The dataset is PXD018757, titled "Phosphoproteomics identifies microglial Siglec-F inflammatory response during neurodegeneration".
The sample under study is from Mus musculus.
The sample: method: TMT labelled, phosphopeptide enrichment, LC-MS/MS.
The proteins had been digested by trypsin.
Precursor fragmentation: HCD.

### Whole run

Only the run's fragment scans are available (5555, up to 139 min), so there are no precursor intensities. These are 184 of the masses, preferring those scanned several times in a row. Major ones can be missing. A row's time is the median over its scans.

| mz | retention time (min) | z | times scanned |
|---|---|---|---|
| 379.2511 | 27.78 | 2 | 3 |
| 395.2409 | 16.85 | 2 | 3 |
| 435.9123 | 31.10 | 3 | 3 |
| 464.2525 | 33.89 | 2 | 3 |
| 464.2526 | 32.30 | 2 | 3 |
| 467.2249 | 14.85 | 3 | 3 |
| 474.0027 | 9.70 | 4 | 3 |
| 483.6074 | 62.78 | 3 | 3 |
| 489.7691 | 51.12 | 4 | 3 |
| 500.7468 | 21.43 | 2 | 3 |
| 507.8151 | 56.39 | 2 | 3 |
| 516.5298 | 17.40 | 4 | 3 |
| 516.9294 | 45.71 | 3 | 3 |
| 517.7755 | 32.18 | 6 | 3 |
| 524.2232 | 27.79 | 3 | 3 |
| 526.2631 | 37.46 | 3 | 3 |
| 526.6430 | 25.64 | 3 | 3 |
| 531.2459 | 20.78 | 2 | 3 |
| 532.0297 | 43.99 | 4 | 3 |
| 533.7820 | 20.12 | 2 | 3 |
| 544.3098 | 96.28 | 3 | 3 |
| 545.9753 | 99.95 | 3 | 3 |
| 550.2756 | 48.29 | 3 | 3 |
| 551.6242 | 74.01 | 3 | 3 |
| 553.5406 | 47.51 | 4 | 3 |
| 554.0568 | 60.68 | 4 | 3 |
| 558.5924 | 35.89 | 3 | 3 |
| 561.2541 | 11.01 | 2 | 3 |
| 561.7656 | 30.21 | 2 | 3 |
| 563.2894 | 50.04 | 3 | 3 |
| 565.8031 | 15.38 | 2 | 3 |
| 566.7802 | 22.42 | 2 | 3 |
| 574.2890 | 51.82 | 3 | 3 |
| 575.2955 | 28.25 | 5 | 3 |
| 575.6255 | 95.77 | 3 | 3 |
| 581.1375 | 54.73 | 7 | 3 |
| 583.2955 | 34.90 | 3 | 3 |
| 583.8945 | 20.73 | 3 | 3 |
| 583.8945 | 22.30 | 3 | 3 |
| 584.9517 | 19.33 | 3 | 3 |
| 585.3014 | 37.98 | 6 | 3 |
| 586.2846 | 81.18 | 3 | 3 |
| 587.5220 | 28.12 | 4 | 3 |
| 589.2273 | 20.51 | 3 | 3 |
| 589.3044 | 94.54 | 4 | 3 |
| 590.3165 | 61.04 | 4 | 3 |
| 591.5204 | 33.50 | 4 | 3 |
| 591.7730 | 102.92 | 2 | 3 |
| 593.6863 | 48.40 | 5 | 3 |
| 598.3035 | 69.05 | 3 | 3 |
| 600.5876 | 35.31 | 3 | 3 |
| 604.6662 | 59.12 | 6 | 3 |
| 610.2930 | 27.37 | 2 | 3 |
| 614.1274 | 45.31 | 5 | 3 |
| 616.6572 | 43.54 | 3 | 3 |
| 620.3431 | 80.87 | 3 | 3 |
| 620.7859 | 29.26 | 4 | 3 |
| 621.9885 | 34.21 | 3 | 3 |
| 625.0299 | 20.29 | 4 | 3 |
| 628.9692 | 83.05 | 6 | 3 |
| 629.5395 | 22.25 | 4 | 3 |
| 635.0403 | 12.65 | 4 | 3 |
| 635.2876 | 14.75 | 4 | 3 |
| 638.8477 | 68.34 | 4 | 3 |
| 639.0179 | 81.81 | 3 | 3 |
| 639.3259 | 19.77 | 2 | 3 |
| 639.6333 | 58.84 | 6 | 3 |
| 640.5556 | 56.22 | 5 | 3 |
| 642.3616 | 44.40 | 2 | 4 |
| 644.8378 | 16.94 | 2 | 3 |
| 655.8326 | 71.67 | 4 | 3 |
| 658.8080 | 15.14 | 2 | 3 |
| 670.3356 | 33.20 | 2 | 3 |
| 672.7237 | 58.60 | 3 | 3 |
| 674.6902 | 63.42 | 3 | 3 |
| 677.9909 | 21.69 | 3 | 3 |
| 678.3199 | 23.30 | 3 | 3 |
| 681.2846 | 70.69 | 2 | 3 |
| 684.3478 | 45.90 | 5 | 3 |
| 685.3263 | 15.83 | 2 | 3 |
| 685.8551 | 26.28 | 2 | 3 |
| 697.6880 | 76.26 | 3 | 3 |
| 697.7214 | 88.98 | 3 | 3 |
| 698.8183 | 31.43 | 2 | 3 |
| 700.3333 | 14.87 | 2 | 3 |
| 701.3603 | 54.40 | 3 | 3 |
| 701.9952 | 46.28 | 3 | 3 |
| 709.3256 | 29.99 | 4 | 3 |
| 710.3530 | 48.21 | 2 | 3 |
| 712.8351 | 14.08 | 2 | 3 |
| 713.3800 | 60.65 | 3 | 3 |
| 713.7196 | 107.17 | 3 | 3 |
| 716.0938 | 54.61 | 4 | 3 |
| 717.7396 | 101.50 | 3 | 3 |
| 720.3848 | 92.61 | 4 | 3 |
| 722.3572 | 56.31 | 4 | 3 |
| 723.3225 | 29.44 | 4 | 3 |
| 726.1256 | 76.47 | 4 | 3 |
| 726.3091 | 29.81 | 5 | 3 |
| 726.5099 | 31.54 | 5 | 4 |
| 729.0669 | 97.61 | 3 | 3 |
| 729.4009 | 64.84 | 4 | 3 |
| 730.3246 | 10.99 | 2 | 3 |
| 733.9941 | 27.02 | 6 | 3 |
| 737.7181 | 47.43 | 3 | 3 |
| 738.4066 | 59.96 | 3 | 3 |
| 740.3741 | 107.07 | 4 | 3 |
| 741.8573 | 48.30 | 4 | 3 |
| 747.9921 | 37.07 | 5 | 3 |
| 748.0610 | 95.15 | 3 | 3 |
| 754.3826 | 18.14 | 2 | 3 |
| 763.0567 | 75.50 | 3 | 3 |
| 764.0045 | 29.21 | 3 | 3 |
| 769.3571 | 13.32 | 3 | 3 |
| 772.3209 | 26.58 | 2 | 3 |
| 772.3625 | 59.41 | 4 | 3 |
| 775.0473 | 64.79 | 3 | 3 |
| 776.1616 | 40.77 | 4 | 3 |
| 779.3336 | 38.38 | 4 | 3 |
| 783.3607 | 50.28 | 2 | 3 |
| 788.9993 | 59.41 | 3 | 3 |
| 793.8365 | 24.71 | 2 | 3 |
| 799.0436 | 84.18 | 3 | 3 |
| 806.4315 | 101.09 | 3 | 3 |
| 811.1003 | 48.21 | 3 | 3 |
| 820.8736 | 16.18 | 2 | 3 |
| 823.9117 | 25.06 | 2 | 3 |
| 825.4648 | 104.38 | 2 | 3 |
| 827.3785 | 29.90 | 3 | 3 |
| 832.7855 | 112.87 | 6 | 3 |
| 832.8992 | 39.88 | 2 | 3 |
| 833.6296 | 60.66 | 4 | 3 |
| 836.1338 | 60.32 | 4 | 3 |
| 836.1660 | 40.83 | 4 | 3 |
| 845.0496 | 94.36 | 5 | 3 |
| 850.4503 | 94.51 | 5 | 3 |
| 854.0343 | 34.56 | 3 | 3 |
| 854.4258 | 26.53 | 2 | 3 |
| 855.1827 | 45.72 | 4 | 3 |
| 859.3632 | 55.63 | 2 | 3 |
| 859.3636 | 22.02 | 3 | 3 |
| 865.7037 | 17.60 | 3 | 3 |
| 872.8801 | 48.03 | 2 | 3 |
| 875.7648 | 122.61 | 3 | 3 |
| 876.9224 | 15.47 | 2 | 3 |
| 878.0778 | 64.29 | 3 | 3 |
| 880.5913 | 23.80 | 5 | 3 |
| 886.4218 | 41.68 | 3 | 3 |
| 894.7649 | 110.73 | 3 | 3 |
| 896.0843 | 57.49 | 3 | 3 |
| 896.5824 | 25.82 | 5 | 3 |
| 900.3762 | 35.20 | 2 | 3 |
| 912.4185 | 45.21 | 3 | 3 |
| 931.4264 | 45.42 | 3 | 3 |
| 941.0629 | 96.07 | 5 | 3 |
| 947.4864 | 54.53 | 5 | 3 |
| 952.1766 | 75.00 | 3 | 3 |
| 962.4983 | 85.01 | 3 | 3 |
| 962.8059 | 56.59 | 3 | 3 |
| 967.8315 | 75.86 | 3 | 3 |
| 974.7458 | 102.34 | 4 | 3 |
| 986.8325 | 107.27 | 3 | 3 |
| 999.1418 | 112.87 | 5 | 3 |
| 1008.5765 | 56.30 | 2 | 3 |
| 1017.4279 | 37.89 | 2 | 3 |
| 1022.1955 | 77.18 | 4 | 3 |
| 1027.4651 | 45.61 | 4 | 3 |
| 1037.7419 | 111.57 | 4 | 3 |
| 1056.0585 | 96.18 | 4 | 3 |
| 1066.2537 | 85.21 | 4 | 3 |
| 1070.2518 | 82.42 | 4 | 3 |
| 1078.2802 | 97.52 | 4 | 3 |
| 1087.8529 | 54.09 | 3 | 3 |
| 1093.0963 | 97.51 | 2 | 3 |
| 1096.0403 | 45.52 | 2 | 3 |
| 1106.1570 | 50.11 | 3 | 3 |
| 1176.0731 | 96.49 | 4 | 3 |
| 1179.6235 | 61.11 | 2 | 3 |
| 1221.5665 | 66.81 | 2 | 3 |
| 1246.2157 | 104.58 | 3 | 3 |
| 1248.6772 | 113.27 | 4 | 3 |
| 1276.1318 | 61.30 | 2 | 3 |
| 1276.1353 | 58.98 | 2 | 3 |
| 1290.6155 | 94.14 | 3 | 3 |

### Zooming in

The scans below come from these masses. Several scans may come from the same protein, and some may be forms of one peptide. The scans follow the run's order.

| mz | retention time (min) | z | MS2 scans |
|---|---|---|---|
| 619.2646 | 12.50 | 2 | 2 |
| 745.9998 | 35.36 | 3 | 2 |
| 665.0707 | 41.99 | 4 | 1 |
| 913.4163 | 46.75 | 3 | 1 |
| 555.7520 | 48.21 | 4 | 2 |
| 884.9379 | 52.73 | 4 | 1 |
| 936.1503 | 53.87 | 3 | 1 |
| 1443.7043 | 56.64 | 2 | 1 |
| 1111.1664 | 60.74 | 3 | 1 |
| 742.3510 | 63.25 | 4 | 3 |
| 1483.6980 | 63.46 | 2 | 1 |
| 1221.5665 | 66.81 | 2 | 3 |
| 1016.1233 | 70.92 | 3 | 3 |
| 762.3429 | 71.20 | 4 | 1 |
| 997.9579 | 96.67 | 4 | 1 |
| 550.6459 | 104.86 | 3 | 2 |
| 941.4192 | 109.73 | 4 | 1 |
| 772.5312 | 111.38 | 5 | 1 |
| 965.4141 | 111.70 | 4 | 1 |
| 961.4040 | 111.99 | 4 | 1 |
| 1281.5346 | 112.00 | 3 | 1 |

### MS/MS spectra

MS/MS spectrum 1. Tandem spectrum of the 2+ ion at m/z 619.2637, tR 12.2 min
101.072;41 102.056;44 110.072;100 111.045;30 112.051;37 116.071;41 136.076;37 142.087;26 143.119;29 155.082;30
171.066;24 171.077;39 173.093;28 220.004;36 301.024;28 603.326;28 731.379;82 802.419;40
Peak assignments: none made
Ranking: not identified

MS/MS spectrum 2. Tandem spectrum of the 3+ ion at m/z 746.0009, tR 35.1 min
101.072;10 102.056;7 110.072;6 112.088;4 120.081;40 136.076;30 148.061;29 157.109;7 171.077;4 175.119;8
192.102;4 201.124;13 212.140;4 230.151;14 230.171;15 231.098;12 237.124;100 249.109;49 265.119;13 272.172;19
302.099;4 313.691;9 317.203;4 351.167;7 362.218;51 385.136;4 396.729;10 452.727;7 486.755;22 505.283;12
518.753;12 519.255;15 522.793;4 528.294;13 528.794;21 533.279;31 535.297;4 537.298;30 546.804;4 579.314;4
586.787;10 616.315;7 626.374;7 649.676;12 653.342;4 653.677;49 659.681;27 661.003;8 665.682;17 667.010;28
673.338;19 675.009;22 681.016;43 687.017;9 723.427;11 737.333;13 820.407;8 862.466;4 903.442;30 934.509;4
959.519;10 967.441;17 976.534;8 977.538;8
Peak assignments: {"y1 +R": 175.119, "y2 +P": 272.172, "y5 +PTR": 626.374, "y5++": 313.691, "y6 +P": 723.427, "y6++": 362.218, "b1 +[TMT6plex]-S": 317.203, "b3 +TD": 533.279, "b5 +M[Oxidation]G": 737.333, "y1-H2O": 157.109, "y7-H3PO4++": 396.729, "y9-H3PO4": 976.534, "y10-H3PO4++": 537.298, "b4-CH4SO": 616.315, "b5-CH4SO": 673.338, "b6-CH4SO": 820.407, "b7-H3PO4": 967.441, "a3": 505.283, "immonium R-NH3": 112.088, "immonium F": 120.081, "whole tag": 230.171, "y9-H3PO4 iso1": 977.538}
Ranking:
1. [TMT6plex]-STDM[Oxidation]GFT[Phospho]PPSS[Phospho]PPTRPR (fairly high)
Protein: Kinesin-like protein KIF21B (Kif21b, Q9QXL1)

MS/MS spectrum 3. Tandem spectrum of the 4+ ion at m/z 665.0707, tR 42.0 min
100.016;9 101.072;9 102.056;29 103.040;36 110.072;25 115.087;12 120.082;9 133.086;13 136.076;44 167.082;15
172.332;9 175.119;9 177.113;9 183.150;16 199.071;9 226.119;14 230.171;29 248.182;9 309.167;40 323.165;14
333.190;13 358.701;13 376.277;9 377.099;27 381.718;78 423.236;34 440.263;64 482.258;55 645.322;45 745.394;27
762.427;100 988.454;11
Peak assignments: {"y1 +R": 175.119, "y4 +PPA": 440.263, "y6++ +PQ": 333.190, "y7 +P": 762.427, "y7++": 381.718, "b2 +[TMT6plex]-HD": 482.258, "b3 +Y": 645.322, "b3++": 323.165, "b6 +VED": 988.454, "y4-NH3": 423.236, "internal PQ": 226.119, "immonium Q": 101.072, "immonium E": 102.056, "immonium H": 110.072, "immonium Y": 136.076, "whole tag": 230.171}
Ranking:
1. [TMT6plex]-HDYVEDSSEGGLS[Phospho]PLPPQPPAR (low)
2. [TMT6plex]-HDYVEDS[Phospho]SEGGLSPLPPQPPAR (very low)
3. [TMT6plex]-HDYVEDSS[Phospho]EGGLSPLPPQPPAR (very low)
The site of the modification is ambiguous.
Protein: Protein bassoon (Bsn, O88737)

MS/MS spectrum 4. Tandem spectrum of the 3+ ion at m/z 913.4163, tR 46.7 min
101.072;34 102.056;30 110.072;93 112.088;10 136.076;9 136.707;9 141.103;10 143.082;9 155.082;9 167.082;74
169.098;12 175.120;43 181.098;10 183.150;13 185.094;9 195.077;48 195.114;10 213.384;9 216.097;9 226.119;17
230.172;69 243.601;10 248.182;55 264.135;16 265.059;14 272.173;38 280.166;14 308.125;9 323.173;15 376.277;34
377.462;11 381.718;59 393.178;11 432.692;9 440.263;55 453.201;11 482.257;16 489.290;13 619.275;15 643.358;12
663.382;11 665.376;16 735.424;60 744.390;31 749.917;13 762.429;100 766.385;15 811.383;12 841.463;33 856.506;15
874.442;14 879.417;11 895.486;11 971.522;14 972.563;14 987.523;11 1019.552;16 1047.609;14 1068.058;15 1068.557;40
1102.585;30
Peak assignments: {"y1 +R": 175.120, "y4 +PPA": 440.263, "y6 +PQ": 665.376, "y7 +P": 762.429, "y7++": 381.718, "y9 +PL": 972.563, "b2 +[TMT6plex]-HD": 482.257, "b4 +YV": 744.390, "internal PPQ": 323.173, "immonium Q": 101.072, "immonium E": 102.056, "immonium H": 110.072, "immonium R-NH3": 112.088, "immonium Y": 136.076, "whole tag": 230.172}
Ranking:
1. [TMT6plex]-HDYVEDSS[Phospho]EGGLS[Phospho]PLPPQPPAR via the M+1 peak (low)
2. [TMT6plex]-HDYVEDS[Phospho]SEGGLS[Phospho]PLPPQPPAR via the M+1 peak (very low)
3. [TMT6plex]-HDYVEDS[Phospho]S[Phospho]EGGLSPLPPQPPAR via the M+1 peak (very low)
The site of the modification is ambiguous.
Protein: Protein bassoon (Bsn, O88737), if the peptide is right

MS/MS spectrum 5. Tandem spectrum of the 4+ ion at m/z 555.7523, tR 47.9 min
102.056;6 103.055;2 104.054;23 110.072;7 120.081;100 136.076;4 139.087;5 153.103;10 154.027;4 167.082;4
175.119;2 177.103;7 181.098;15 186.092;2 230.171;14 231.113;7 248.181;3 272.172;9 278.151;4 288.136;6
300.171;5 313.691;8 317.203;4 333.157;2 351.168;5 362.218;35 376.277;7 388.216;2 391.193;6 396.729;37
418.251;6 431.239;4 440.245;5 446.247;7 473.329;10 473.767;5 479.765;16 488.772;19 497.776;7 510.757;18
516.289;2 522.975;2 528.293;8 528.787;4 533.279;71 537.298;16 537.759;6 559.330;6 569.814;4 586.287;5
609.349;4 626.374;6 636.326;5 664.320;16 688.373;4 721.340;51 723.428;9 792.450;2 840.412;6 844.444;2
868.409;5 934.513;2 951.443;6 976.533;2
Compared with scan 2, the neutral mass is about 16.00 Da lighter. Shared peaks include that scan's b1, b3, y1, y2, y5, y5++, y6 and y6++. Moved by the same mass: scan 2's b5 to 721.340.
Peak assignments: {"y1 +R": 175.119, "y2 +P": 272.172, "y5 +PTR": 626.374, "y5++": 313.691, "y6 +P": 723.428, "y6++": 362.218, "y9++ +PSS[Phospho]": 537.759, "y10++ +P": 586.287, "y10+++": 391.193, "b1 +[TMT6plex]-S": 317.203, "b2 +T": 418.251, "b3 +D": 533.279, "b4 +M": 664.320, "b5 +G": 721.340, "b6 +F": 868.409, "y5-NH3": 609.349, "y7-H3PO4": 792.450, "y7-H3PO4++": 396.729, "y8-H3PO4++": 440.245, "y9-H3PO4": 976.533, "y9-H3PO4++": 488.772, "y10-H3PO4++": 537.298, "b7-H3PO4": 951.443, "a4": 636.326, "a6": 840.412, "immonium M": 104.054, "immonium F": 120.081, "whole tag": 230.171}
Ranking:
1. [TMT6plex]-STDMGFT[Phospho]PPSS[Phospho]PPTRPR (high)
Protein: Kinesin-like protein KIF21B (Kif21b, Q9QXL1)

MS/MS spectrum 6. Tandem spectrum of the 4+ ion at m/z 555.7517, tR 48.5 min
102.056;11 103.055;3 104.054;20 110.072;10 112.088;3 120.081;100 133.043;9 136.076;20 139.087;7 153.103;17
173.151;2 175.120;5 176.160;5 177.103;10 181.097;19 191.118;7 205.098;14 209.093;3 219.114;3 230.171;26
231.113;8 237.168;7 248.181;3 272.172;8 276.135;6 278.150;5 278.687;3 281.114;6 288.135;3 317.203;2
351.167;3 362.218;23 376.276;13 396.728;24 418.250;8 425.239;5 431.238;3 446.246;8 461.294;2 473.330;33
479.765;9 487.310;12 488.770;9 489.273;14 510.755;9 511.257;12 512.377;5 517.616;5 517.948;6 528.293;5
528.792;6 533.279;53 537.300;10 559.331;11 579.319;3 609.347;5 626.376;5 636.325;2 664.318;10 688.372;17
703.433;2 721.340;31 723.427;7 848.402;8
The same precursor as scan 5. The peaks in common include that scan's b3, b4, b5, y1, y2, y5, y6 and y6++.
Peak assignments: {"y1 +R": 175.120, "y2 +P": 272.172, "y5 +PTR": 626.376, "y6 +P": 723.427, "y6++": 362.218, "b1 +[TMT6plex]-S": 317.203, "b2 +T": 418.250, "b3 +D": 533.279, "b4 +M": 664.318, "b5 +G": 721.340, "y5-NH3": 609.347, "y7-H3PO4++": 396.728, "y9-H3PO4++": 488.770, "y10-H3PO4++": 537.300, "a4": 636.325, "internal GF-CO": 177.103, "internal GF": 205.098, "immonium M": 104.054, "immonium R-NH3": 112.088, "immonium F": 120.081, "whole tag": 230.171}
Ranking:
1. [TMT6plex]-STDMGFT[Phospho]PPSS[Phospho]PPTRPR (fairly high)
Protein: Kinesin-like protein KIF21B (Kif21b, Q9QXL1)

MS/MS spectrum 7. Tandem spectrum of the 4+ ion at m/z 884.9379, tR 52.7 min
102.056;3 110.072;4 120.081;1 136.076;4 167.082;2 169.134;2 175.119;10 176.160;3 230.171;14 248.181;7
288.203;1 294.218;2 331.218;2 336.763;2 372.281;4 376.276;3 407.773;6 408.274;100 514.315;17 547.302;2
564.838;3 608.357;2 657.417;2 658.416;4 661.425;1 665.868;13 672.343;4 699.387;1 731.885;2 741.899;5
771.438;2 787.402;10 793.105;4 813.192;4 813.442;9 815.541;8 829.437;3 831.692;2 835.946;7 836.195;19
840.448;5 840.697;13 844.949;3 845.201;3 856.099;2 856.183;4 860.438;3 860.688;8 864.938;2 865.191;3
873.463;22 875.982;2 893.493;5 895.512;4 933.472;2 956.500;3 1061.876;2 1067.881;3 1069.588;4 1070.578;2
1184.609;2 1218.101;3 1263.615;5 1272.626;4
Peak assignments: {"y1 +R": 175.119, "y2 +L": 288.203, "y4 +C[Carbamidomethyl]V": 547.302, "y7 +PTQ": 873.463, "y13++": 933.472, "b1++ +[TMT6plex]-K[TMT6plex]": 294.218, "b3 +LD": 815.541, "b3++": 408.274, "b5++ +PD": 514.315, "b6++ +T": 564.838, "b7++ +S": 608.357, "b8++ +D": 665.868, "y8-H3PO4": 956.500, "y9-H3PO4": 1069.588, "y10-H3PO4": 1184.609, "y11-H3PO4++": 771.438, "b10-H3PO4++": 787.402, "prec-H3PO4++++": 860.438, "internal PEK[TMT6plex]D": 699.387, "immonium E": 102.056, "whole tag": 230.171, "prec-H3PO4++++ iso1": 860.688}
Ranking:
1. [TMT6plex]-K[TMT6plex]LDPDTSDC[Carbamidomethyl]T[Phospho]PEK[TMT6plex]DLT[Phospho]PTQC[Carbamidomethyl]VLR (high)
Protein: Mitogen-activated protein kinase kinase kinase 12 (Map3k12, Q60700)

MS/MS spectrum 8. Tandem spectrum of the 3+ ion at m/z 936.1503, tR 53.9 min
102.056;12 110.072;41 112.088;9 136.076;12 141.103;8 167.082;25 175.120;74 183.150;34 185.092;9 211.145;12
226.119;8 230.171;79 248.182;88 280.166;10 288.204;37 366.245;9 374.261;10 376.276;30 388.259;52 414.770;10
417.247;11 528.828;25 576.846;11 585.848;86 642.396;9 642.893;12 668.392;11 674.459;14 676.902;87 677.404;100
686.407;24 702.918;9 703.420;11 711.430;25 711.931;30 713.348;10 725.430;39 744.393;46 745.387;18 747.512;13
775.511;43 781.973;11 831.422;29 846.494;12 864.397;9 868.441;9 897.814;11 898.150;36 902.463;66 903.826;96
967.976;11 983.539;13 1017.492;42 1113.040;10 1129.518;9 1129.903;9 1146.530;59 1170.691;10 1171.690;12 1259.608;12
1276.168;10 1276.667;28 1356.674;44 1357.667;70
Peak assignments: {"y1 +R": 175.120, "y2 +L": 288.204, "y3 +E": 417.247, "y6 +PTE": 744.393, "y7 +S": 831.422, "y8 +A": 902.463, "y9 +D": 1017.492, "y10 +E": 1146.530, "y11 +I": 1259.608, "y12 +P": 1356.674, "b2 +[TMT6plex]-SK[TMT6plex]": 674.459, "b3 +T": 775.511, "b3++": 388.259, "b6++ +PPS": 528.828, "b7 +N": 1170.691, "b7++": 585.848, "b8++ +L": 642.396, "y10-NH3": 1129.518, "y13-H3PO4++": 713.348, "b7-H2O++": 576.846, "b9-H3PO4++": 676.902, "b10-H3PO4++": 725.430, "b11-H3PO4++": 781.973, "b12-H3PO4++": 846.494, "a3": 747.512, "internal PS-H2O": 167.082, "internal PI-CO": 183.150, "internal PS": 185.092, "internal PI": 211.145, "immonium E": 102.056, "immonium R-NH3": 112.088, "whole tag": 230.171, "b8++ iso1": 642.893, "b9-H3PO4++ iso1": 677.404, "b7 iso1": 1171.690, "y12 iso1": 1357.667}
Ranking:
1. [TMT6plex]-SK[TMT6plex]TPPSNLS[Phospho]PIEDASPTEELR (high)
Protein: Protein bassoon (Bsn, O88737)

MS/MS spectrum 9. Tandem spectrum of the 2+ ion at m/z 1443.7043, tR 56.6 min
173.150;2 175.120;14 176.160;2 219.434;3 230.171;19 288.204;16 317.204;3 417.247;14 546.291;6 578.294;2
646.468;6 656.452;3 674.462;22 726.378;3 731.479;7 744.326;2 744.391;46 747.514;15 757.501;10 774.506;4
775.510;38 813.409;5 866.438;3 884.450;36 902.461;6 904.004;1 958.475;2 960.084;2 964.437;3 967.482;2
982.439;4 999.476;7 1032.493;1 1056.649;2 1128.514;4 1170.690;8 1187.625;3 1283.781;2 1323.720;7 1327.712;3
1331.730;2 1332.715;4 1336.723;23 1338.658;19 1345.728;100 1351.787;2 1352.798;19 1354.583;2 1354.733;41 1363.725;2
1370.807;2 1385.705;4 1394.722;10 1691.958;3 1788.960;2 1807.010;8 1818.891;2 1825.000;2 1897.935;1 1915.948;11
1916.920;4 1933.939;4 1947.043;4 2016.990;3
Against scan 8, this peptide measures about 79.96 Da heavier. The peaks in common include that scan's b2, b3, b7, y1, y2, y3 and y6.
Peak assignments: {"y1 +R": 175.120, "y2 +L": 288.204, "y3 +E": 417.247, "y4 +E": 546.291, "y6 +PT": 744.391, "b1 +[TMT6plex]-S": 317.204, "b2 +K[TMT6plex]": 674.462, "b3 +T": 775.510, "b6 +PPS": 1056.649, "b7 +N": 1170.690, "b8 +L": 1283.781, "y6-H2O": 726.378, "y7-H3PO4": 813.409, "y8-H3PO4": 884.450, "y9-H3PO4": 999.476, "y10-H3PO4": 1128.514, "y12-H3PO4": 1338.658, "b2-H2O": 656.452, "b3-H2O": 757.501, "b9-H3PO4": 1352.798, "b13-H3PO4": 1807.010, "b13-H3PO4++": 904.004, "a2": 646.468, "a3": 747.514, "prec-H3PO4++": 1394.722, "whole tag": 230.171}
Ranking:
1. [TMT6plex]-SK[TMT6plex]TPPSNLS[Phospho]PIEDAS[Phospho]PTEELR (high)
Protein: Protein bassoon (Bsn, O88737)

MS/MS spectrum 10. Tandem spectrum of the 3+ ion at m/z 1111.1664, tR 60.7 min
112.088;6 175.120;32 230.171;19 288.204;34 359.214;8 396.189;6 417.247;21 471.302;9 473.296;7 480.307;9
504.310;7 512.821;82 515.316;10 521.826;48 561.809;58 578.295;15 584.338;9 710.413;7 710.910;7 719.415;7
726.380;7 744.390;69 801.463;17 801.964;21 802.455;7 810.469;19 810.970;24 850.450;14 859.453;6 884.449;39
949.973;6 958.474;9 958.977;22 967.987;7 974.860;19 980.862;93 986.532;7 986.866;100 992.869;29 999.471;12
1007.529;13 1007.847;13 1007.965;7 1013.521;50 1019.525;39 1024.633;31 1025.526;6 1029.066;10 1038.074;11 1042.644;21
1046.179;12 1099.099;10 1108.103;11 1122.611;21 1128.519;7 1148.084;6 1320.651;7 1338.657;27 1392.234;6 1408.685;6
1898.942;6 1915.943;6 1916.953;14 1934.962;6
Peak assignments: {"y1 +R": 175.120, "y2 +L": 288.204, "y3 +E": 417.247, "y6 +PTE": 744.390, "b1 +[TMT6plex]-E": 359.214, "b2 +R": 515.316, "y6-H2O": 726.380, "y8-H3PO4": 884.449, "y9-H3PO4": 999.471, "y10-H3PO4": 1128.519, "y12-H3PO4": 1338.657, "b3-H3PO4": 584.338, "b4-H3PO4++": 471.302, "b5-H3PO4": 1122.611, "b5-H3PO4++": 561.809, "internal PPSN": 396.189, "immonium R-NH3": 112.088, "whole tag": 230.171}
Ranking:
1. [TMT6plex]-ERS[Phospho]K[TMT6plex]T[Phospho]PPSNLS[Phospho]PIEDAS[Phospho]PTEELR (very low)
2. [TMT6plex]-ERSK[TMT6plex]T[Phospho]PPS[Phospho]NLS[Phospho]PIEDAS[Phospho]PTEELR (very low)
3. [TMT6plex]-ERS[Phospho]K[TMT6plex]TPPS[Phospho]NLS[Phospho]PIEDAS[Phospho]PTEELR (very low)
4. [TMT6plex]-ERS[Phospho]K[TMT6plex]T[Phospho]PPS[Phospho]NLSPIEDAS[Phospho]PTEELR (very low)
The site of the modification is ambiguous.
Protein: Protein bassoon (Bsn, O88737)

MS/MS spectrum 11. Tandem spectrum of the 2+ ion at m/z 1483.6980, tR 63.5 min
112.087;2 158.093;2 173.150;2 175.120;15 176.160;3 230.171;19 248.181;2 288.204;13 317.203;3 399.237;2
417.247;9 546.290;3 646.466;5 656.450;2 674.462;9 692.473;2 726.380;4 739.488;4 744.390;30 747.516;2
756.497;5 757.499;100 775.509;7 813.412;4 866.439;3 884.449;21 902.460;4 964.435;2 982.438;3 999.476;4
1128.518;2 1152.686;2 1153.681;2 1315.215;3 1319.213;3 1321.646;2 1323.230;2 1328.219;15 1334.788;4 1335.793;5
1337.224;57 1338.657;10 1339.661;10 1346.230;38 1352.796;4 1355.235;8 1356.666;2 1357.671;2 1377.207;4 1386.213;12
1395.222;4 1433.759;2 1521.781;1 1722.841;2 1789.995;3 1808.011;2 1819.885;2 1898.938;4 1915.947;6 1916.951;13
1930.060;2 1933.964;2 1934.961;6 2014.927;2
Relative to scan 9, this peptide measures about 79.99 Da heavier. Shared peaks include scan 9's b1, b2, b3, y1, y2, y3, y4 and y6.
Peak assignments: {"y1 +R": 175.120, "y2 +L": 288.204, "y3 +E": 417.247, "y4 +E": 546.290, "y6 +PT": 744.390, "b1 +[TMT6plex]-S": 317.203, "b2 +K[TMT6plex]": 674.462, "b3 +T": 775.509, "y1-NH3": 158.093, "y3-H2O": 399.237, "y6-H2O": 726.380, "y7-H3PO4": 813.412, "y8-H3PO4": 884.449, "y9-H3PO4": 999.476, "y10-H3PO4": 1128.518, "y12-H3PO4": 1338.657, "b2-H2O": 656.450, "b3-H2O": 757.499, "b7-H3PO4": 1152.686, "a2": 646.466, "a3": 747.516, "immonium R-NH3": 112.087, "whole tag": 230.171, "b7-H3PO4 iso1": 1153.681, "y12-H3PO4 iso1": 1339.661}
Ranking:
1. [TMT6plex]-SK[TMT6plex]TPPS[Phospho]NLS[Phospho]PIEDAS[Phospho]PTEELR (fairly high)
2. [TMT6plex]-SK[TMT6plex]T[Phospho]PPSNLS[Phospho]PIEDAS[Phospho]PTEELR (very low)
The site of the modification is ambiguous.
Protein: Protein bassoon (Bsn, O88737)

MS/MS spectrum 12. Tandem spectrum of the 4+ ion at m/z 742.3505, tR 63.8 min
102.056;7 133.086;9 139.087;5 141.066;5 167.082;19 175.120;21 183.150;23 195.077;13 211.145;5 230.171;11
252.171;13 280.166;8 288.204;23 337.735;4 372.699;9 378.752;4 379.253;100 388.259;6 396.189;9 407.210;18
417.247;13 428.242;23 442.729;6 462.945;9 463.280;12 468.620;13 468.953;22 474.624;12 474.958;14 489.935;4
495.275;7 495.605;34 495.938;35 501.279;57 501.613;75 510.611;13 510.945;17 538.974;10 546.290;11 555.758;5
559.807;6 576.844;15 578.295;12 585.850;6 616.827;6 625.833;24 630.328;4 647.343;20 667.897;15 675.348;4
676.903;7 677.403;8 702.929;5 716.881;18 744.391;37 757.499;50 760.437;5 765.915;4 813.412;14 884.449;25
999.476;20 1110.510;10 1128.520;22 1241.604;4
The same neutral mass as scan 11, at another charge and at about the same time. A modification may sit on another residue here, which would move the fragments between the two sites. Shared peaks include scan 11's y1, y2, y3, y4 and y6.
Peak assignments: {"y1 +R": 175.120, "y2 +L": 288.204, "y3 +E": 417.247, "y4 +E": 546.290, "y5 +T": 647.343, "y6 +P": 744.391, "y6++": 372.699, "b2++ +[TMT6plex]-SK[TMT6plex]": 337.735, "b3++ +T[Phospho]": 428.242, "b7++": 625.833, "y7-H3PO4": 813.412, "y7-H3PO4++": 407.210, "y8-H3PO4": 884.449, "y8-H3PO4++": 442.729, "y9-H3PO4": 999.476, "y10-H3PO4": 1128.520, "y11-H3PO4": 1241.604, "b3-H3PO4": 757.499, "b3-H3PO4++": 379.253, "b6-H2O++": 559.807, "b7-H3PO4++": 576.844, "b7-H2O++": 616.827, "b9-H3PO4++": 716.881, "internal PI-CO": 183.150, "internal PI": 211.145, "internal PPSN": 396.189, "immonium E": 102.056, "whole tag": 230.171}
Ranking:
1. [TMT6plex]-SK[TMT6plex]T[Phospho]PPSNLS[Phospho]PIEDAS[Phospho]PTEELR (low)
2. [TMT6plex]-S[Phospho]K[TMT6plex]TPPSNLS[Phospho]PIEDAS[Phospho]PTEELR (very low)
3. [TMT6plex]-SK[TMT6plex]T[Phospho]PPS[Phospho]NLSPIEDAS[Phospho]PTEELR (very low)
The site of the modification is ambiguous.
Protein: Protein bassoon (Bsn, O88737)

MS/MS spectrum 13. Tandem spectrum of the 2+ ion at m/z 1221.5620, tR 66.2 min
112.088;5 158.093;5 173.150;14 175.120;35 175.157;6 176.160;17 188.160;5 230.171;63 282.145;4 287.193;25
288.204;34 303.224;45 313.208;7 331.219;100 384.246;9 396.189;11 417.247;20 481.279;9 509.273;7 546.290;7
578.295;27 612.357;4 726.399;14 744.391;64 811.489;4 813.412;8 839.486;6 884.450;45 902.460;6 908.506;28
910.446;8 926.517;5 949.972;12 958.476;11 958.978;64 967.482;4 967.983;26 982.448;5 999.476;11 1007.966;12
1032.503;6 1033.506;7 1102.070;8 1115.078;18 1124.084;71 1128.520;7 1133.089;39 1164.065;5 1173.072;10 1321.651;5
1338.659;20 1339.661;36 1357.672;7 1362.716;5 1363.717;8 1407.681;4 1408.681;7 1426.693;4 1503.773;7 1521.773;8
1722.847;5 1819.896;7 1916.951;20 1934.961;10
Compared with scan 8, the neutral mass is about 364.32 Da lighter. Shared peaks include scan 8's y1, y2, y3 and y6.
Peak assignments: {"y1 +R": 175.120, "y2 +L": 288.204, "y3 +E": 417.247, "y4 +E": 546.290, "y6 +PT": 744.391, "b1 +[TMT6plex]-T": 331.219, "b4 +PPS": 612.357, "b5 +N": 726.399, "b6 +L": 839.486, "y1-NH3": 158.093, "y7-H3PO4": 813.412, "y8-H3PO4": 884.450, "y9-H3PO4": 999.476, "y10-H3PO4": 1128.520, "y12-H3PO4": 1338.659, "b7-H3PO4": 908.506, "b11-H3PO4": 1362.716, "a1": 303.224, "a6": 811.489, "internal PPS": 282.145, "internal PPSN": 396.189, "internal PPSNL": 509.273, "immonium R-NH3": 112.088, "whole tag": 230.171}
Ranking:
1. [TMT6plex]-TPPSNLS[Phospho]PIEDAS[Phospho]PTEELR (high)
Protein: Protein bassoon (Bsn, O88737) (or a close relative)

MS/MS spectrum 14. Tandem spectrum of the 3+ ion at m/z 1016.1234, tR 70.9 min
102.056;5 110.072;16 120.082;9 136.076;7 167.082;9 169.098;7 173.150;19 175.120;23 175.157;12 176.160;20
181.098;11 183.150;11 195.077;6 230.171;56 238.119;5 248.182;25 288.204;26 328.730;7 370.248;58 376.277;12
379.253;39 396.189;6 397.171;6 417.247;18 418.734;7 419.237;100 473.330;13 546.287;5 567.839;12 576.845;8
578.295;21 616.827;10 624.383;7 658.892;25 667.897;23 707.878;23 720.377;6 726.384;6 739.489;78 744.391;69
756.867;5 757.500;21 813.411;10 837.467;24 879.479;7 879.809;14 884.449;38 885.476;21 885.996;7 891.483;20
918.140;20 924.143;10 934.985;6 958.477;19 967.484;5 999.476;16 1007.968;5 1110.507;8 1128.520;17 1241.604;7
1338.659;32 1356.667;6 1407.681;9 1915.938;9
Relative to scan 11, the neutral mass is about 79.97 Da heavier. Recurring here: scan 11's y1, y2, y3, y4 and y6. Moved by the same mass: scan 11's b1 to 397.171.
Peak assignments: {"y1 +R": 175.120, "y2 +L": 288.204, "y3 +E": 417.247, "y4 +E": 546.287, "y6 +PT": 744.391, "b1 +[TMT6plex]-S[Phospho]": 397.171, "y6-H2O": 726.384, "y7-H3PO4": 813.411, "y8-H3PO4": 884.449, "y9-H3PO4": 999.476, "y10-H3PO4": 1128.520, "y11-H3PO4": 1241.604, "y12-H3PO4": 1338.659, "b2-H3PO4++": 328.730, "b3-H3PO4": 757.500, "b3-H2O": 837.467, "b3-H3PO4++": 379.253, "b3-H2O++": 419.237, "b7-H3PO4++": 616.827, "b9-H3PO4++": 756.867, "immonium E": 102.056, "whole tag": 230.171}
Ranking:
1. [TMT6plex]-S[Phospho]K[TMT6plex]TPPS[Phospho]NLS[Phospho]PIEDAS[Phospho]PTEELR (medium)
2. [TMT6plex]-S[Phospho]K[TMT6plex]T[Phospho]PPSNLS[Phospho]PIEDAS[Phospho]PTEELR (very low)
The site of the modification is ambiguous.
Protein: Protein bassoon (Bsn, O88737)

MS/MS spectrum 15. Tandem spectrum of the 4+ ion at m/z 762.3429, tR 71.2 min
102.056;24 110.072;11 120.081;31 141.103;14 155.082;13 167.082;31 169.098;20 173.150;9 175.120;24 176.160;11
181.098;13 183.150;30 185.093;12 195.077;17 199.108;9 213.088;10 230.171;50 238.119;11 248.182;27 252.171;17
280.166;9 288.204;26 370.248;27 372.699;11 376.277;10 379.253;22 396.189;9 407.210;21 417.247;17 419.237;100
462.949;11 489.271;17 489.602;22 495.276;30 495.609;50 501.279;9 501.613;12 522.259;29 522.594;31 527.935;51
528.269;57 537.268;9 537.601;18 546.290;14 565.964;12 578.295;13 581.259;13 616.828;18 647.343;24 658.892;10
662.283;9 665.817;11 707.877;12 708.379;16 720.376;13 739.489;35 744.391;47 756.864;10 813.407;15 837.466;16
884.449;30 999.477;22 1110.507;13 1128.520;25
Compared with scan 11, the neutral mass is about 79.96 Da heavier. Shared peaks include that scan's y1, y2, y3, y4 and y6.
Peak assignments: {"y1 +R": 175.120, "y2 +L": 288.204, "y3 +E": 417.247, "y4 +E": 546.290, "y5 +T": 647.343, "y6 +P": 744.391, "y6++": 372.699, "b7++": 665.817, "y7-H3PO4": 813.407, "y7-H3PO4++": 407.210, "y8-H3PO4": 884.449, "y9-H3PO4": 999.477, "y10-H3PO4": 1128.520, "b3-H3PO4": 837.466, "b3-H3PO4++": 419.237, "b7-H3PO4++": 616.828, "b9-H3PO4++": 756.864, "internal PPSN": 396.189, "immonium E": 102.056, "whole tag": 230.171}
Ranking:
1. [TMT6plex]-S[Phospho]K[TMT6plex]T[Phospho]PPSNLS[Phospho]PIEDAS[Phospho]PTEELR (fairly high)
Protein: Protein bassoon (Bsn, O88737)

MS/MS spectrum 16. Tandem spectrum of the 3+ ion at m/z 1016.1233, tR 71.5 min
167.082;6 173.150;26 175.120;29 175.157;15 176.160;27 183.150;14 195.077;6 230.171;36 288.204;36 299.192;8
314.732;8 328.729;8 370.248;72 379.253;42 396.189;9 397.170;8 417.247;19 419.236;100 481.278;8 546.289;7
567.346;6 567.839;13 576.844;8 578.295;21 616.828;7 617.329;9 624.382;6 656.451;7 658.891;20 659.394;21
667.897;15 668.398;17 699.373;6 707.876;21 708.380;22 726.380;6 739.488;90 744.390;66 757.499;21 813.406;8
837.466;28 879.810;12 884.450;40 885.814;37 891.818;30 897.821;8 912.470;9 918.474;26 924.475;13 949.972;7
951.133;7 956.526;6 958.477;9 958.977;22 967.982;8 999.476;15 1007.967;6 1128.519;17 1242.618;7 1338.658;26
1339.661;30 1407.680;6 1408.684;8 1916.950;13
The same neutral mass as scan 15, in a different charge state and at about the same time. A modification may sit on another residue here, which would move the fragments between the two sites. Shared peaks include that scan's y1, y2, y3, y4 and y6.
Peak assignments: {"y1 +R": 175.120, "y2 +L": 288.204, "y3 +E": 417.247, "y4 +E": 546.289, "y6 +PT": 744.390, "b1 +[TMT6plex]-S[Phospho]": 397.170, "y6-H2O": 726.380, "y7-H3PO4": 813.406, "y8-H3PO4": 884.450, "y9-H3PO4": 999.476, "y10-H3PO4": 1128.519, "y12-H3PO4": 1338.658, "b2-H3PO4": 656.451, "b2-H3PO4++": 328.729, "b3-H3PO4": 757.499, "b3-H2O": 837.466, "b3-H3PO4++": 379.253, "b3-H2O++": 419.236, "b7-H3PO4++": 616.828, "whole tag": 230.171, "b7-H3PO4++ iso1": 617.329, "y12-H3PO4 iso1": 1339.661}
Ranking:
1. [TMT6plex]-S[Phospho]K[TMT6plex]TPPS[Phospho]NLS[Phospho]PIEDAS[Phospho]PTEELR (low)
2. [TMT6plex]-S[Phospho]K[TMT6plex]T[Phospho]PPSNLS[Phospho]PIEDAS[Phospho]PTEELR (very low)
The site of the modification is ambiguous.
Protein: Protein bassoon (Bsn, O88737)

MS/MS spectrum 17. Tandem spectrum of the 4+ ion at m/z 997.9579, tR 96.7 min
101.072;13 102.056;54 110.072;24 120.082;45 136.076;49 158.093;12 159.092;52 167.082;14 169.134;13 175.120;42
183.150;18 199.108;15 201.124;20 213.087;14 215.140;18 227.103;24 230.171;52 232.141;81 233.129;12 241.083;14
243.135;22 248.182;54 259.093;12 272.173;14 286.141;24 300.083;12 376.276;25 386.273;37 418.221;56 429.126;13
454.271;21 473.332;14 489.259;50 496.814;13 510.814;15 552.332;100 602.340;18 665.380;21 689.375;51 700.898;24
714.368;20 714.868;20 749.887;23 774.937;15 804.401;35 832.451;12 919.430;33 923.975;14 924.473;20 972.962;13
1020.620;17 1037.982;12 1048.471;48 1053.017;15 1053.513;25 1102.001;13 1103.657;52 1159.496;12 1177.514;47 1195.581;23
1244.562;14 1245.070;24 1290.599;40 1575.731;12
Peak assignments: {"y1 +R": 175.120, "y2 +G": 232.141, "y3 +W": 418.221, "y4 +A": 489.259, "y5 +L": 602.340, "y6 +S": 689.375, "y7 +D": 804.401, "y8 +D": 919.430, "y9 +E": 1048.471, "y10 +E": 1177.514, "y11 +L": 1290.599, "y14 +GDI": 1575.731, "b1 +[TMT6plex]-R": 386.273, "b6++": 454.271, "b7 +I": 1020.620, "b7++": 510.814, "b10++ +T[Phospho]PE": 714.368, "b11++ +A": 749.887, "y1-NH3": 158.093, "y10-H2O": 1159.496, "b8-H3PO4": 1103.657, "b8-H3PO4++": 552.332, "b10-H3PO4++": 665.380, "b11-H3PO4++": 700.898, "b15-H3PO4++": 972.962, "b17-H3PO4++": 1102.001, "b20-H3PO4++": 1244.562, "internal PE-CO": 199.108, "internal SL": 201.124, "internal EL-CO": 215.140, "internal PE": 227.103, "internal EE-H2O": 241.083, "internal EL": 243.135, "internal EE": 259.093, "internal LGD": 286.141, "immonium E": 102.056, "immonium H": 110.072, "immonium F": 120.082, "immonium W": 159.092, "whole tag": 230.171, "b10++ iso1": 714.868, "b20-H3PO4++ iso1": 1245.070}
Ranking:
1. [TMT6plex]-RPHSLSIT[Phospho]PEAFDS[Phospho]DEELGDILEEDDSLAWGR (high)
Protein: Protein bassoon (Bsn, O88737)

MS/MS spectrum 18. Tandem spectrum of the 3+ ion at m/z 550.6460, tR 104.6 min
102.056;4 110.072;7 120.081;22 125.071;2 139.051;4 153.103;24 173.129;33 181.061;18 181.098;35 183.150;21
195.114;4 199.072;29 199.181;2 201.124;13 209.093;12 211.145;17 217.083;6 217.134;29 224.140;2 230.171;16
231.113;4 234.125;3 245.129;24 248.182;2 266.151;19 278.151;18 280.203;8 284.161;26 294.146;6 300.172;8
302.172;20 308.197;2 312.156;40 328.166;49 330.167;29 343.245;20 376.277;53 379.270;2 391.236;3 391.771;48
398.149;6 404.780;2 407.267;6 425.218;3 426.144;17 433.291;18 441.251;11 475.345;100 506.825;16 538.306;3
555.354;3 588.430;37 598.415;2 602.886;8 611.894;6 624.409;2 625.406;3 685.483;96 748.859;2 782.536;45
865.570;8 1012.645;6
Peak assignments: {"y1 +K[TMT6plex]": 376.277, "y2 +V": 475.345, "y3 +I": 588.430, "y4 +P": 685.483, "y4++": 343.245, "y5 +P": 782.536, "y5++": 391.771, "b2 +[Acetyl]-SS": 217.083, "b3 +I": 330.167, "y6-H3PO4": 865.570, "y6-H3PO4++": 433.291, "y7-H3PO4": 1012.645, "y7-H3PO4++": 506.825, "y8-H3PO4++": 555.354, "y9-H3PO4++": 611.894, "b2-H2O": 199.072, "b3-H2O": 312.156, "a1": 102.056, "a3": 302.172, "internal SI-CO": 173.129, "internal LP-CO": 183.150, "internal PP": 195.114, "internal SI": 201.124, "internal LP": 211.145, "internal PF-CO": 217.134, "internal PF": 245.129, "internal PPI": 308.197, "internal PPIV": 407.267, "internal PFT[Phospho]": 426.144, "immonium F": 120.081, "whole tag": 230.171}
Ranking:
1. [Acetyl]-SSILPFT[Phospho]PPIVK[TMT6plex] (high)
Protein: Mothers against decapentaplegic homolog 3 (Smad3, Q8BUN5)

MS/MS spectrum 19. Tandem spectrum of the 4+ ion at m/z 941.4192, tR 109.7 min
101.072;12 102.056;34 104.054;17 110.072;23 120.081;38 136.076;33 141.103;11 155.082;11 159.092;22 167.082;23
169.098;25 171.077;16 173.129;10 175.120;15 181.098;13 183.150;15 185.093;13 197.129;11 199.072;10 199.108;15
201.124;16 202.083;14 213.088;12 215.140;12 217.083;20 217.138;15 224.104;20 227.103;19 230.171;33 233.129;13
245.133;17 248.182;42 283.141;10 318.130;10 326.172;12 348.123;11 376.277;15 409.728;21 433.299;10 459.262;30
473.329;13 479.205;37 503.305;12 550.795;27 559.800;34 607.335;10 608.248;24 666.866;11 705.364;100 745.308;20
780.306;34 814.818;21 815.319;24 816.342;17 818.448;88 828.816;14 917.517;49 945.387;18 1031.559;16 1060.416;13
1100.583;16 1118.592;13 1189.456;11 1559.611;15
Peak assignments: {"y1 +R": 175.120, "y4 +GC[Carbamidomethyl]S": 479.205, "y5 +E": 608.248, "y6 +H": 745.308, "y7 +A": 816.342, "y8 +E": 945.387, "y9 +D": 1060.416, "y10 +E": 1189.456, "y14": 1559.611, "y14++": 780.306, "b3 +[TMT6plex]-SSV": 503.305, "b5 +SD": 705.364, "b6 +L": 818.448, "b7 +V": 917.517, "b8 +N": 1031.559, "b9 +S": 1118.592, "y15-H3PO4++": 814.818, "b9-H2O": 1100.583, "internal PG": 155.082, "internal SL-CO": 173.129, "internal LT-H2O": 197.129, "internal SE-H2O": 199.072, "internal SL": 201.124, "internal NS": 202.083, "internal LT": 215.140, "internal SE": 217.083, "internal ML-CO": 217.138, "internal ML": 245.133, "internal TSE": 318.130, "internal SEM": 348.123, "immonium E": 102.056, "immonium M": 104.054, "immonium H": 110.072, "whole tag": 230.171, "y15-H3PO4++ iso1": 815.319}
Ranking:
1. [TMT6plex]-SSVSDLVNSLTSEMLMLS[Phospho]PGSEEDEAHEGC[Carbamidomethyl]SR (high)
Protein: Synaptotagmin-7 (Syt7, Q9R0N7)

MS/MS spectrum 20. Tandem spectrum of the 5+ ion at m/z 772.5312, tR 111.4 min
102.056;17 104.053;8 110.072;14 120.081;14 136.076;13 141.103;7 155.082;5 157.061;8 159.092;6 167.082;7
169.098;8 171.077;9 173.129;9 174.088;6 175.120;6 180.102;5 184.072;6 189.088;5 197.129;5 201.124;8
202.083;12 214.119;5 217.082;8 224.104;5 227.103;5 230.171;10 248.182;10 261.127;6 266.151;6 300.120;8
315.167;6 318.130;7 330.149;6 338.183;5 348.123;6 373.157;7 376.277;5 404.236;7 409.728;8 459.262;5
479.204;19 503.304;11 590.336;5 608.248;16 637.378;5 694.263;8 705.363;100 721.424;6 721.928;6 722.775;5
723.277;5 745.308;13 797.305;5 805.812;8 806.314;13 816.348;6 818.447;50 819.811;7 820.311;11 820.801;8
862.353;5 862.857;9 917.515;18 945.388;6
Peak assignments: {"y1 +R": 175.120, "y4 +GC[Carbamidomethyl]S": 479.204, "y5 +E": 608.248, "y6 +H": 745.308, "y6++": 373.157, "y7 +A": 816.348, "y8 +E": 945.388, "y18+++": 721.928, "b2 +[TMT6plex]-SS": 404.236, "b3 +V": 503.304, "b4 +S": 590.336, "b5 +D": 705.363, "b6 +L": 818.447, "b7 +V": 917.515, "y12-H3PO4++": 694.263, "y13-H3PO4++": 722.775, "internal PG": 155.082, "internal TS-H2O": 171.077, "internal SL-CO": 173.129, "internal NS-CO": 174.088, "internal NS-H2O": 184.072, "internal TS": 189.088, "internal SL": 201.124, "internal NS": 202.083, "internal VN": 214.119, "internal SE": 217.082, "internal M[Oxidation]L": 261.127, "internal TSE-H2O": 300.120, "internal NSL": 315.167, "internal TSE": 318.130, "immonium E": 102.056, "immonium M": 104.053, "immonium H": 110.072, "whole tag": 230.171, "y13-H3PO4++ iso1": 723.277}
Ranking:
1. [TMT6plex]-SSVSDLVNSLTSEM[Oxidation]LMLS[Phospho]PGS[Phospho]EEDEAHEGC[Carbamidomethyl]SR (low)
2. [TMT6plex]-SSVSDLVNS[Phospho]LTSEM[Oxidation]LMLSPGS[Phospho]EEDEAHEGC[Carbamidomethyl]SR (very low)
3. [TMT6plex]-SSVSDLVNSLTS[Phospho]EM[Oxidation]LMLSPGS[Phospho]EEDEAHEGC[Carbamidomethyl]SR (very low)
4. [TMT6plex]-SSVSDLVNSLT[Phospho]SEM[Oxidation]LMLSPGS[Phospho]EEDEAHEGC[Carbamidomethyl]SR (very low)
The site of the modification is ambiguous.
Protein: Synaptotagmin-7 (Syt7, Q9R0N7), if the peptide is right

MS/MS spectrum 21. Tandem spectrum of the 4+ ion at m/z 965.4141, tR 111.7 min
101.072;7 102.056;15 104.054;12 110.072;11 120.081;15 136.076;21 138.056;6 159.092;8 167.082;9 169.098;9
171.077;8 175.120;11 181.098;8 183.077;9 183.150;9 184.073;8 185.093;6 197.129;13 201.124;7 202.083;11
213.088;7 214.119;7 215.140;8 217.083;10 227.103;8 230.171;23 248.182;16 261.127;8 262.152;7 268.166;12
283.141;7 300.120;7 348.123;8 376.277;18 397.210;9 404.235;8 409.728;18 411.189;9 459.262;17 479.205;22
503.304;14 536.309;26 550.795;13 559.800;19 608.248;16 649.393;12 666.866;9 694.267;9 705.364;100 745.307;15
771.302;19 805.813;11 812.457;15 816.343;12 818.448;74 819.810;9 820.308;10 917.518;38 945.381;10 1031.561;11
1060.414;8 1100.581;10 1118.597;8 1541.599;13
Relative to scan 19, the neutral mass is about 95.98 Da heavier. Shared peaks include scan 19's b9, y1, y4, y5, y6, y7, y8 and y9.
Peak assignments: {"y1 +R": 175.120, "y2 +S": 262.152, "y4 +GC[Carbamidomethyl]": 479.205, "y5 +E": 608.248, "y6 +H": 745.307, "y7 +A": 816.343, "y8 +E": 945.381, "y9 +D": 1060.414, "b2 +[TMT6plex]-SS": 404.235, "b3 +V": 503.304, "b5 +SD": 705.364, "b6 +L": 818.448, "b7 +V": 917.518, "b8 +N": 1031.561, "b9 +S": 1118.597, "y12-H3PO4++": 694.267, "y14-H3PO4": 1541.599, "y14-H3PO4++": 771.302, "b9-H2O": 1100.581, "internal NS-H2O": 184.073, "internal LT-H2O": 197.129, "internal SL": 201.124, "internal NS": 202.083, "internal VN": 214.119, "internal LT": 215.140, "internal SE": 217.083, "internal M[Oxidation]L": 261.127, "immonium E": 102.056, "immonium M": 104.054, "immonium H": 110.072, "whole tag": 230.171}
Ranking:
1. [TMT6plex]-SSVSDLVNSLTSEM[Oxidation]LMLS[Phospho]PGS[Phospho]EEDEAHEGC[Carbamidomethyl]SR (fairly high)
2. [TMT6plex]-SSVSDLVNSLTS[Phospho]EM[Oxidation]LMLSPGS[Phospho]EEDEAHEGC[Carbamidomethyl]SR (very low)
The site of the modification is ambiguous.
Protein: Synaptotagmin-7 (Syt7, Q9R0N7)

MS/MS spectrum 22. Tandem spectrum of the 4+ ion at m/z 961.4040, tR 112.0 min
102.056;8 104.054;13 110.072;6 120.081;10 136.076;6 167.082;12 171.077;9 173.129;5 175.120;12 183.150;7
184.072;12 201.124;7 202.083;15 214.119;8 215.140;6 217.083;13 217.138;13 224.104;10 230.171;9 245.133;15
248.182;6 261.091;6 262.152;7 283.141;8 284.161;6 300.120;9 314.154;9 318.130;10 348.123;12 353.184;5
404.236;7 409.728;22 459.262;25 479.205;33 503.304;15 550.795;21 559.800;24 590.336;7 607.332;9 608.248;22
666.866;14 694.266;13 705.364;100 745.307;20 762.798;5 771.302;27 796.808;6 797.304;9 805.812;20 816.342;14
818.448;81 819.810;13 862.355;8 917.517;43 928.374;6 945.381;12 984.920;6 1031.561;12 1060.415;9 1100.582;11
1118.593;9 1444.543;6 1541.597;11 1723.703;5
Against scan 19, the neutral mass is about 79.94 Da heavier. Shared peaks include that scan's b9, y1, y4, y5, y6, y7, y8 and y9.
Peak assignments: {"y1 +R": 175.120, "y2 +S": 262.152, "y4 +GC[Carbamidomethyl]": 479.205, "y5 +E": 608.248, "y6 +H": 745.307, "y7 +A": 816.342, "y8 +E": 945.381, "y9 +D": 1060.415, "b2 +[TMT6plex]-SS": 404.236, "b3 +V": 503.304, "b4 +S": 590.336, "b5 +D": 705.364, "b6 +L": 818.448, "b7 +V": 917.517, "b8 +N": 1031.561, "b9 +S": 1118.593, "y12-H3PO4++": 694.266, "y13-H3PO4": 1444.543, "y14-H3PO4": 1541.597, "y14-H3PO4++": 771.302, "b9-H2O": 1100.582, "internal SL-CO": 173.129, "internal NS-H2O": 184.072, "internal SL": 201.124, "internal NS": 202.083, "internal VN": 214.119, "internal LT": 215.140, "internal SE": 217.083, "internal ML-CO": 217.138, "internal ML": 245.133, "internal EM": 261.091, "internal TSE-H2O": 300.120, "internal TSE": 318.130, "internal SEM": 348.123, "immonium E": 102.056, "immonium M": 104.054, "immonium H": 110.072, "whole tag": 230.171}
Ranking:
1. [TMT6plex]-SSVSDLVNSLTSEMLMLS[Phospho]PGS[Phospho]EEDEAHEGC[Carbamidomethyl]SR (medium)
2. [TMT6plex]-SSVSDLVNSLTS[Phospho]EMLMLSPGS[Phospho]EEDEAHEGC[Carbamidomethyl]SR (very low)
The site of the modification is ambiguous.
Protein: Synaptotagmin-7 (Syt7, Q9R0N7)

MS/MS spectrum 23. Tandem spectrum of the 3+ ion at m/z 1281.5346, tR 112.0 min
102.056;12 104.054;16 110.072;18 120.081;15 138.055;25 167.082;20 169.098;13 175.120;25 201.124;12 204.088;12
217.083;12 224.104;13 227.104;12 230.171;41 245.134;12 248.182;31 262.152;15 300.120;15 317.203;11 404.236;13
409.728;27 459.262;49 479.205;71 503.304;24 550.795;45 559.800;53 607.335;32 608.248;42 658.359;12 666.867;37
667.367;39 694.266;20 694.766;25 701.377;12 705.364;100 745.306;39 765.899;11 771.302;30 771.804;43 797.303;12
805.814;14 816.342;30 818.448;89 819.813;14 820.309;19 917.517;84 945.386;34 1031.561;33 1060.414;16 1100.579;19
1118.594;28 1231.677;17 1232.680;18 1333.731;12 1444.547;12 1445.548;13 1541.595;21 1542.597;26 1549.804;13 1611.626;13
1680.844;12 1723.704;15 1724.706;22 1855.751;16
Against scan 19, this peptide measures about 79.93 Da heavier. Recurring here: that scan's b9, y1, y4, y5, y6, y7, y8 and y9.
Peak assignments: {"y1 +R": 175.120, "y2 +S": 262.152, "y4 +GC[Carbamidomethyl]": 479.205, "y5 +E": 608.248, "y6 +H": 745.306, "y7 +A": 816.342, "y8 +E": 945.386, "y9 +D": 1060.414, "b1 +[TMT6plex]-S": 317.203, "b2 +S": 404.236, "b3 +V": 503.304, "b5 +SD": 705.364, "b6 +L": 818.448, "b7 +V": 917.517, "b8 +N": 1031.561, "b9 +S": 1118.594, "b10 +L": 1231.677, "y12-H3PO4++": 694.266, "y13-H3PO4": 1444.547, "y14-H3PO4": 1541.595, "y14-H3PO4++": 771.302, "b9-H2O": 1100.579, "internal SL": 201.124, "internal ML": 245.134, "immonium E": 102.056, "immonium M": 104.054, "immonium H": 110.072, "whole tag": 230.171, "y12-H3PO4++ iso1": 694.766, "y14-H3PO4++ iso1": 771.804, "b10 iso1": 1232.680, "y13-H3PO4 iso1": 1445.548, "y14-H3PO4 iso1": 1542.597}
Ranking:
1. [TMT6plex]-SSVSDLVNSLTS[Phospho]EMLMLSPGS[Phospho]EEDEAHEGC[Carbamidomethyl]SR (low)
2. [TMT6plex]-SSVSDLVNSLTSEMLMLS[Phospho]PGS[Phospho]EEDEAHEGC[Carbamidomethyl]SR (very low)
3. [TMT6plex]-SSVSDLVNSLT[Phospho]SEMLMLSPGS[Phospho]EEDEAHEGC[Carbamidomethyl]SR (very low)
The site of the modification is ambiguous.
Protein: Synaptotagmin-7 (Syt7, Q9R0N7)

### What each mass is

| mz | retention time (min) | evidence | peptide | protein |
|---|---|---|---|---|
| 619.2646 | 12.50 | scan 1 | not assigned | - |
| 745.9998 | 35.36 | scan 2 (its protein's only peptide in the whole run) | [TMT6plex]-STDM[Oxidation]GFT[Phospho]PPSS[Phospho]PPTRPR | Kif21b (rests on one peptide) |
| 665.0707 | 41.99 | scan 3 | [TMT6plex]-HDYVEDSSEGGLS[Phospho]PLPPQPPAR (site uncertain) | Bsn |
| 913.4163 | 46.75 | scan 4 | [TMT6plex]-HDYVEDSS[Phospho]EGGLS[Phospho]PLPPQPPAR via the M+1 peak (only a guess) | Bsn, if the peptide is right |
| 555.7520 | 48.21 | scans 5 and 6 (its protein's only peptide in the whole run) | [TMT6plex]-STDMGFT[Phospho]PPSS[Phospho]PPTRPR | Kif21b (rests on one peptide) |
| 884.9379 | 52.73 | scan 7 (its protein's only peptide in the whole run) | [TMT6plex]-K[TMT6plex]LDPDTSDC[Carbamidomethyl]T[Phospho]PEK[TMT6plex]DLT[Phospho]PTQC[Carbamidomethyl]VLR | Map3k12 (rests on one peptide) |
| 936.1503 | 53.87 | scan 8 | [TMT6plex]-SK[TMT6plex]TPPSNLS[Phospho]PIEDASPTEELR | Bsn |
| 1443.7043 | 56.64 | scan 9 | [TMT6plex]-SK[TMT6plex]TPPSNLS[Phospho]PIEDAS[Phospho]PTEELR | Bsn |
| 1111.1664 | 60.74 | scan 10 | [TMT6plex]-ERS[Phospho]K[TMT6plex]T[Phospho]PPSNLS[Phospho]PIEDAS[Phospho]PTEELR (site uncertain) | Bsn |
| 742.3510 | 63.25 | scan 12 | [TMT6plex]-SK[TMT6plex]T[Phospho]PPSNLS[Phospho]PIEDAS[Phospho]PTEELR (site uncertain) | Bsn |
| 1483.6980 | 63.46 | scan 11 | [TMT6plex]-SK[TMT6plex]TPPS[Phospho]NLS[Phospho]PIEDAS[Phospho]PTEELR (site uncertain) | Bsn |
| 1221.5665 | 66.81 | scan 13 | [TMT6plex]-TPPSNLS[Phospho]PIEDAS[Phospho]PTEELR | Bsn (or a close relative) |
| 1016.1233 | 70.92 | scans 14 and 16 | [TMT6plex]-S[Phospho]K[TMT6plex]TPPS[Phospho]NLS[Phospho]PIEDAS[Phospho]PTEELR (site uncertain) | Bsn |
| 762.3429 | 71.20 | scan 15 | [TMT6plex]-S[Phospho]K[TMT6plex]T[Phospho]PPSNLS[Phospho]PIEDAS[Phospho]PTEELR | Bsn |
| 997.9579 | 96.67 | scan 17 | [TMT6plex]-RPHSLSIT[Phospho]PEAFDS[Phospho]DEELGDILEEDDSLAWGR | Bsn |
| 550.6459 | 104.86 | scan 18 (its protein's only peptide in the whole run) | [Acetyl]-SSILPFT[Phospho]PPIVK[TMT6plex] | Smad3 (rests on one peptide) |
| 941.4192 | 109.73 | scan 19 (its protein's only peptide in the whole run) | [TMT6plex]-SSVSDLVNSLTSEMLMLS[Phospho]PGSEEDEAHEGC[Carbamidomethyl]SR | Syt7 (rests on one peptide) |
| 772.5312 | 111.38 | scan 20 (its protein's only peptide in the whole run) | [TMT6plex]-SSVSDLVNSLTSEM[Oxidation]LMLS[Phospho]PGS[Phospho]EEDEAHEGC[Carbamidomethyl]SR (only a guess) | Syt7, if the peptide is right (rests on one peptide) |
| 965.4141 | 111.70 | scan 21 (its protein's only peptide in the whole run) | [TMT6plex]-SSVSDLVNSLTSEM[Oxidation]LMLS[Phospho]PGS[Phospho]EEDEAHEGC[Carbamidomethyl]SR (site uncertain) | Syt7 (rests on one peptide) |
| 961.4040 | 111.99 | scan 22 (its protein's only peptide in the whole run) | [TMT6plex]-SSVSDLVNSLTSEMLMLS[Phospho]PGS[Phospho]EEDEAHEGC[Carbamidomethyl]SR (site uncertain) | Syt7 (rests on one peptide) |
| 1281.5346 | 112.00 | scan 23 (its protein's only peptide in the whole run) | [TMT6plex]-SSVSDLVNSLTS[Phospho]EMLMLSPGS[Phospho]EEDEAHEGC[Carbamidomethyl]SR (site uncertain) | Syt7 (rests on one peptide) |

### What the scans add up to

- Scans 3, 8, 9, 10, 11, 12, 13, 14, 15, 16 and 17: 5 peptides of Protein bassoon (Bsn, O88737). These scans cover residues 776-807, 827-848 and 1098-1120 of its 3942 residues. 1 of the peptides could also come from a close relative. Scan 4 may belong here too.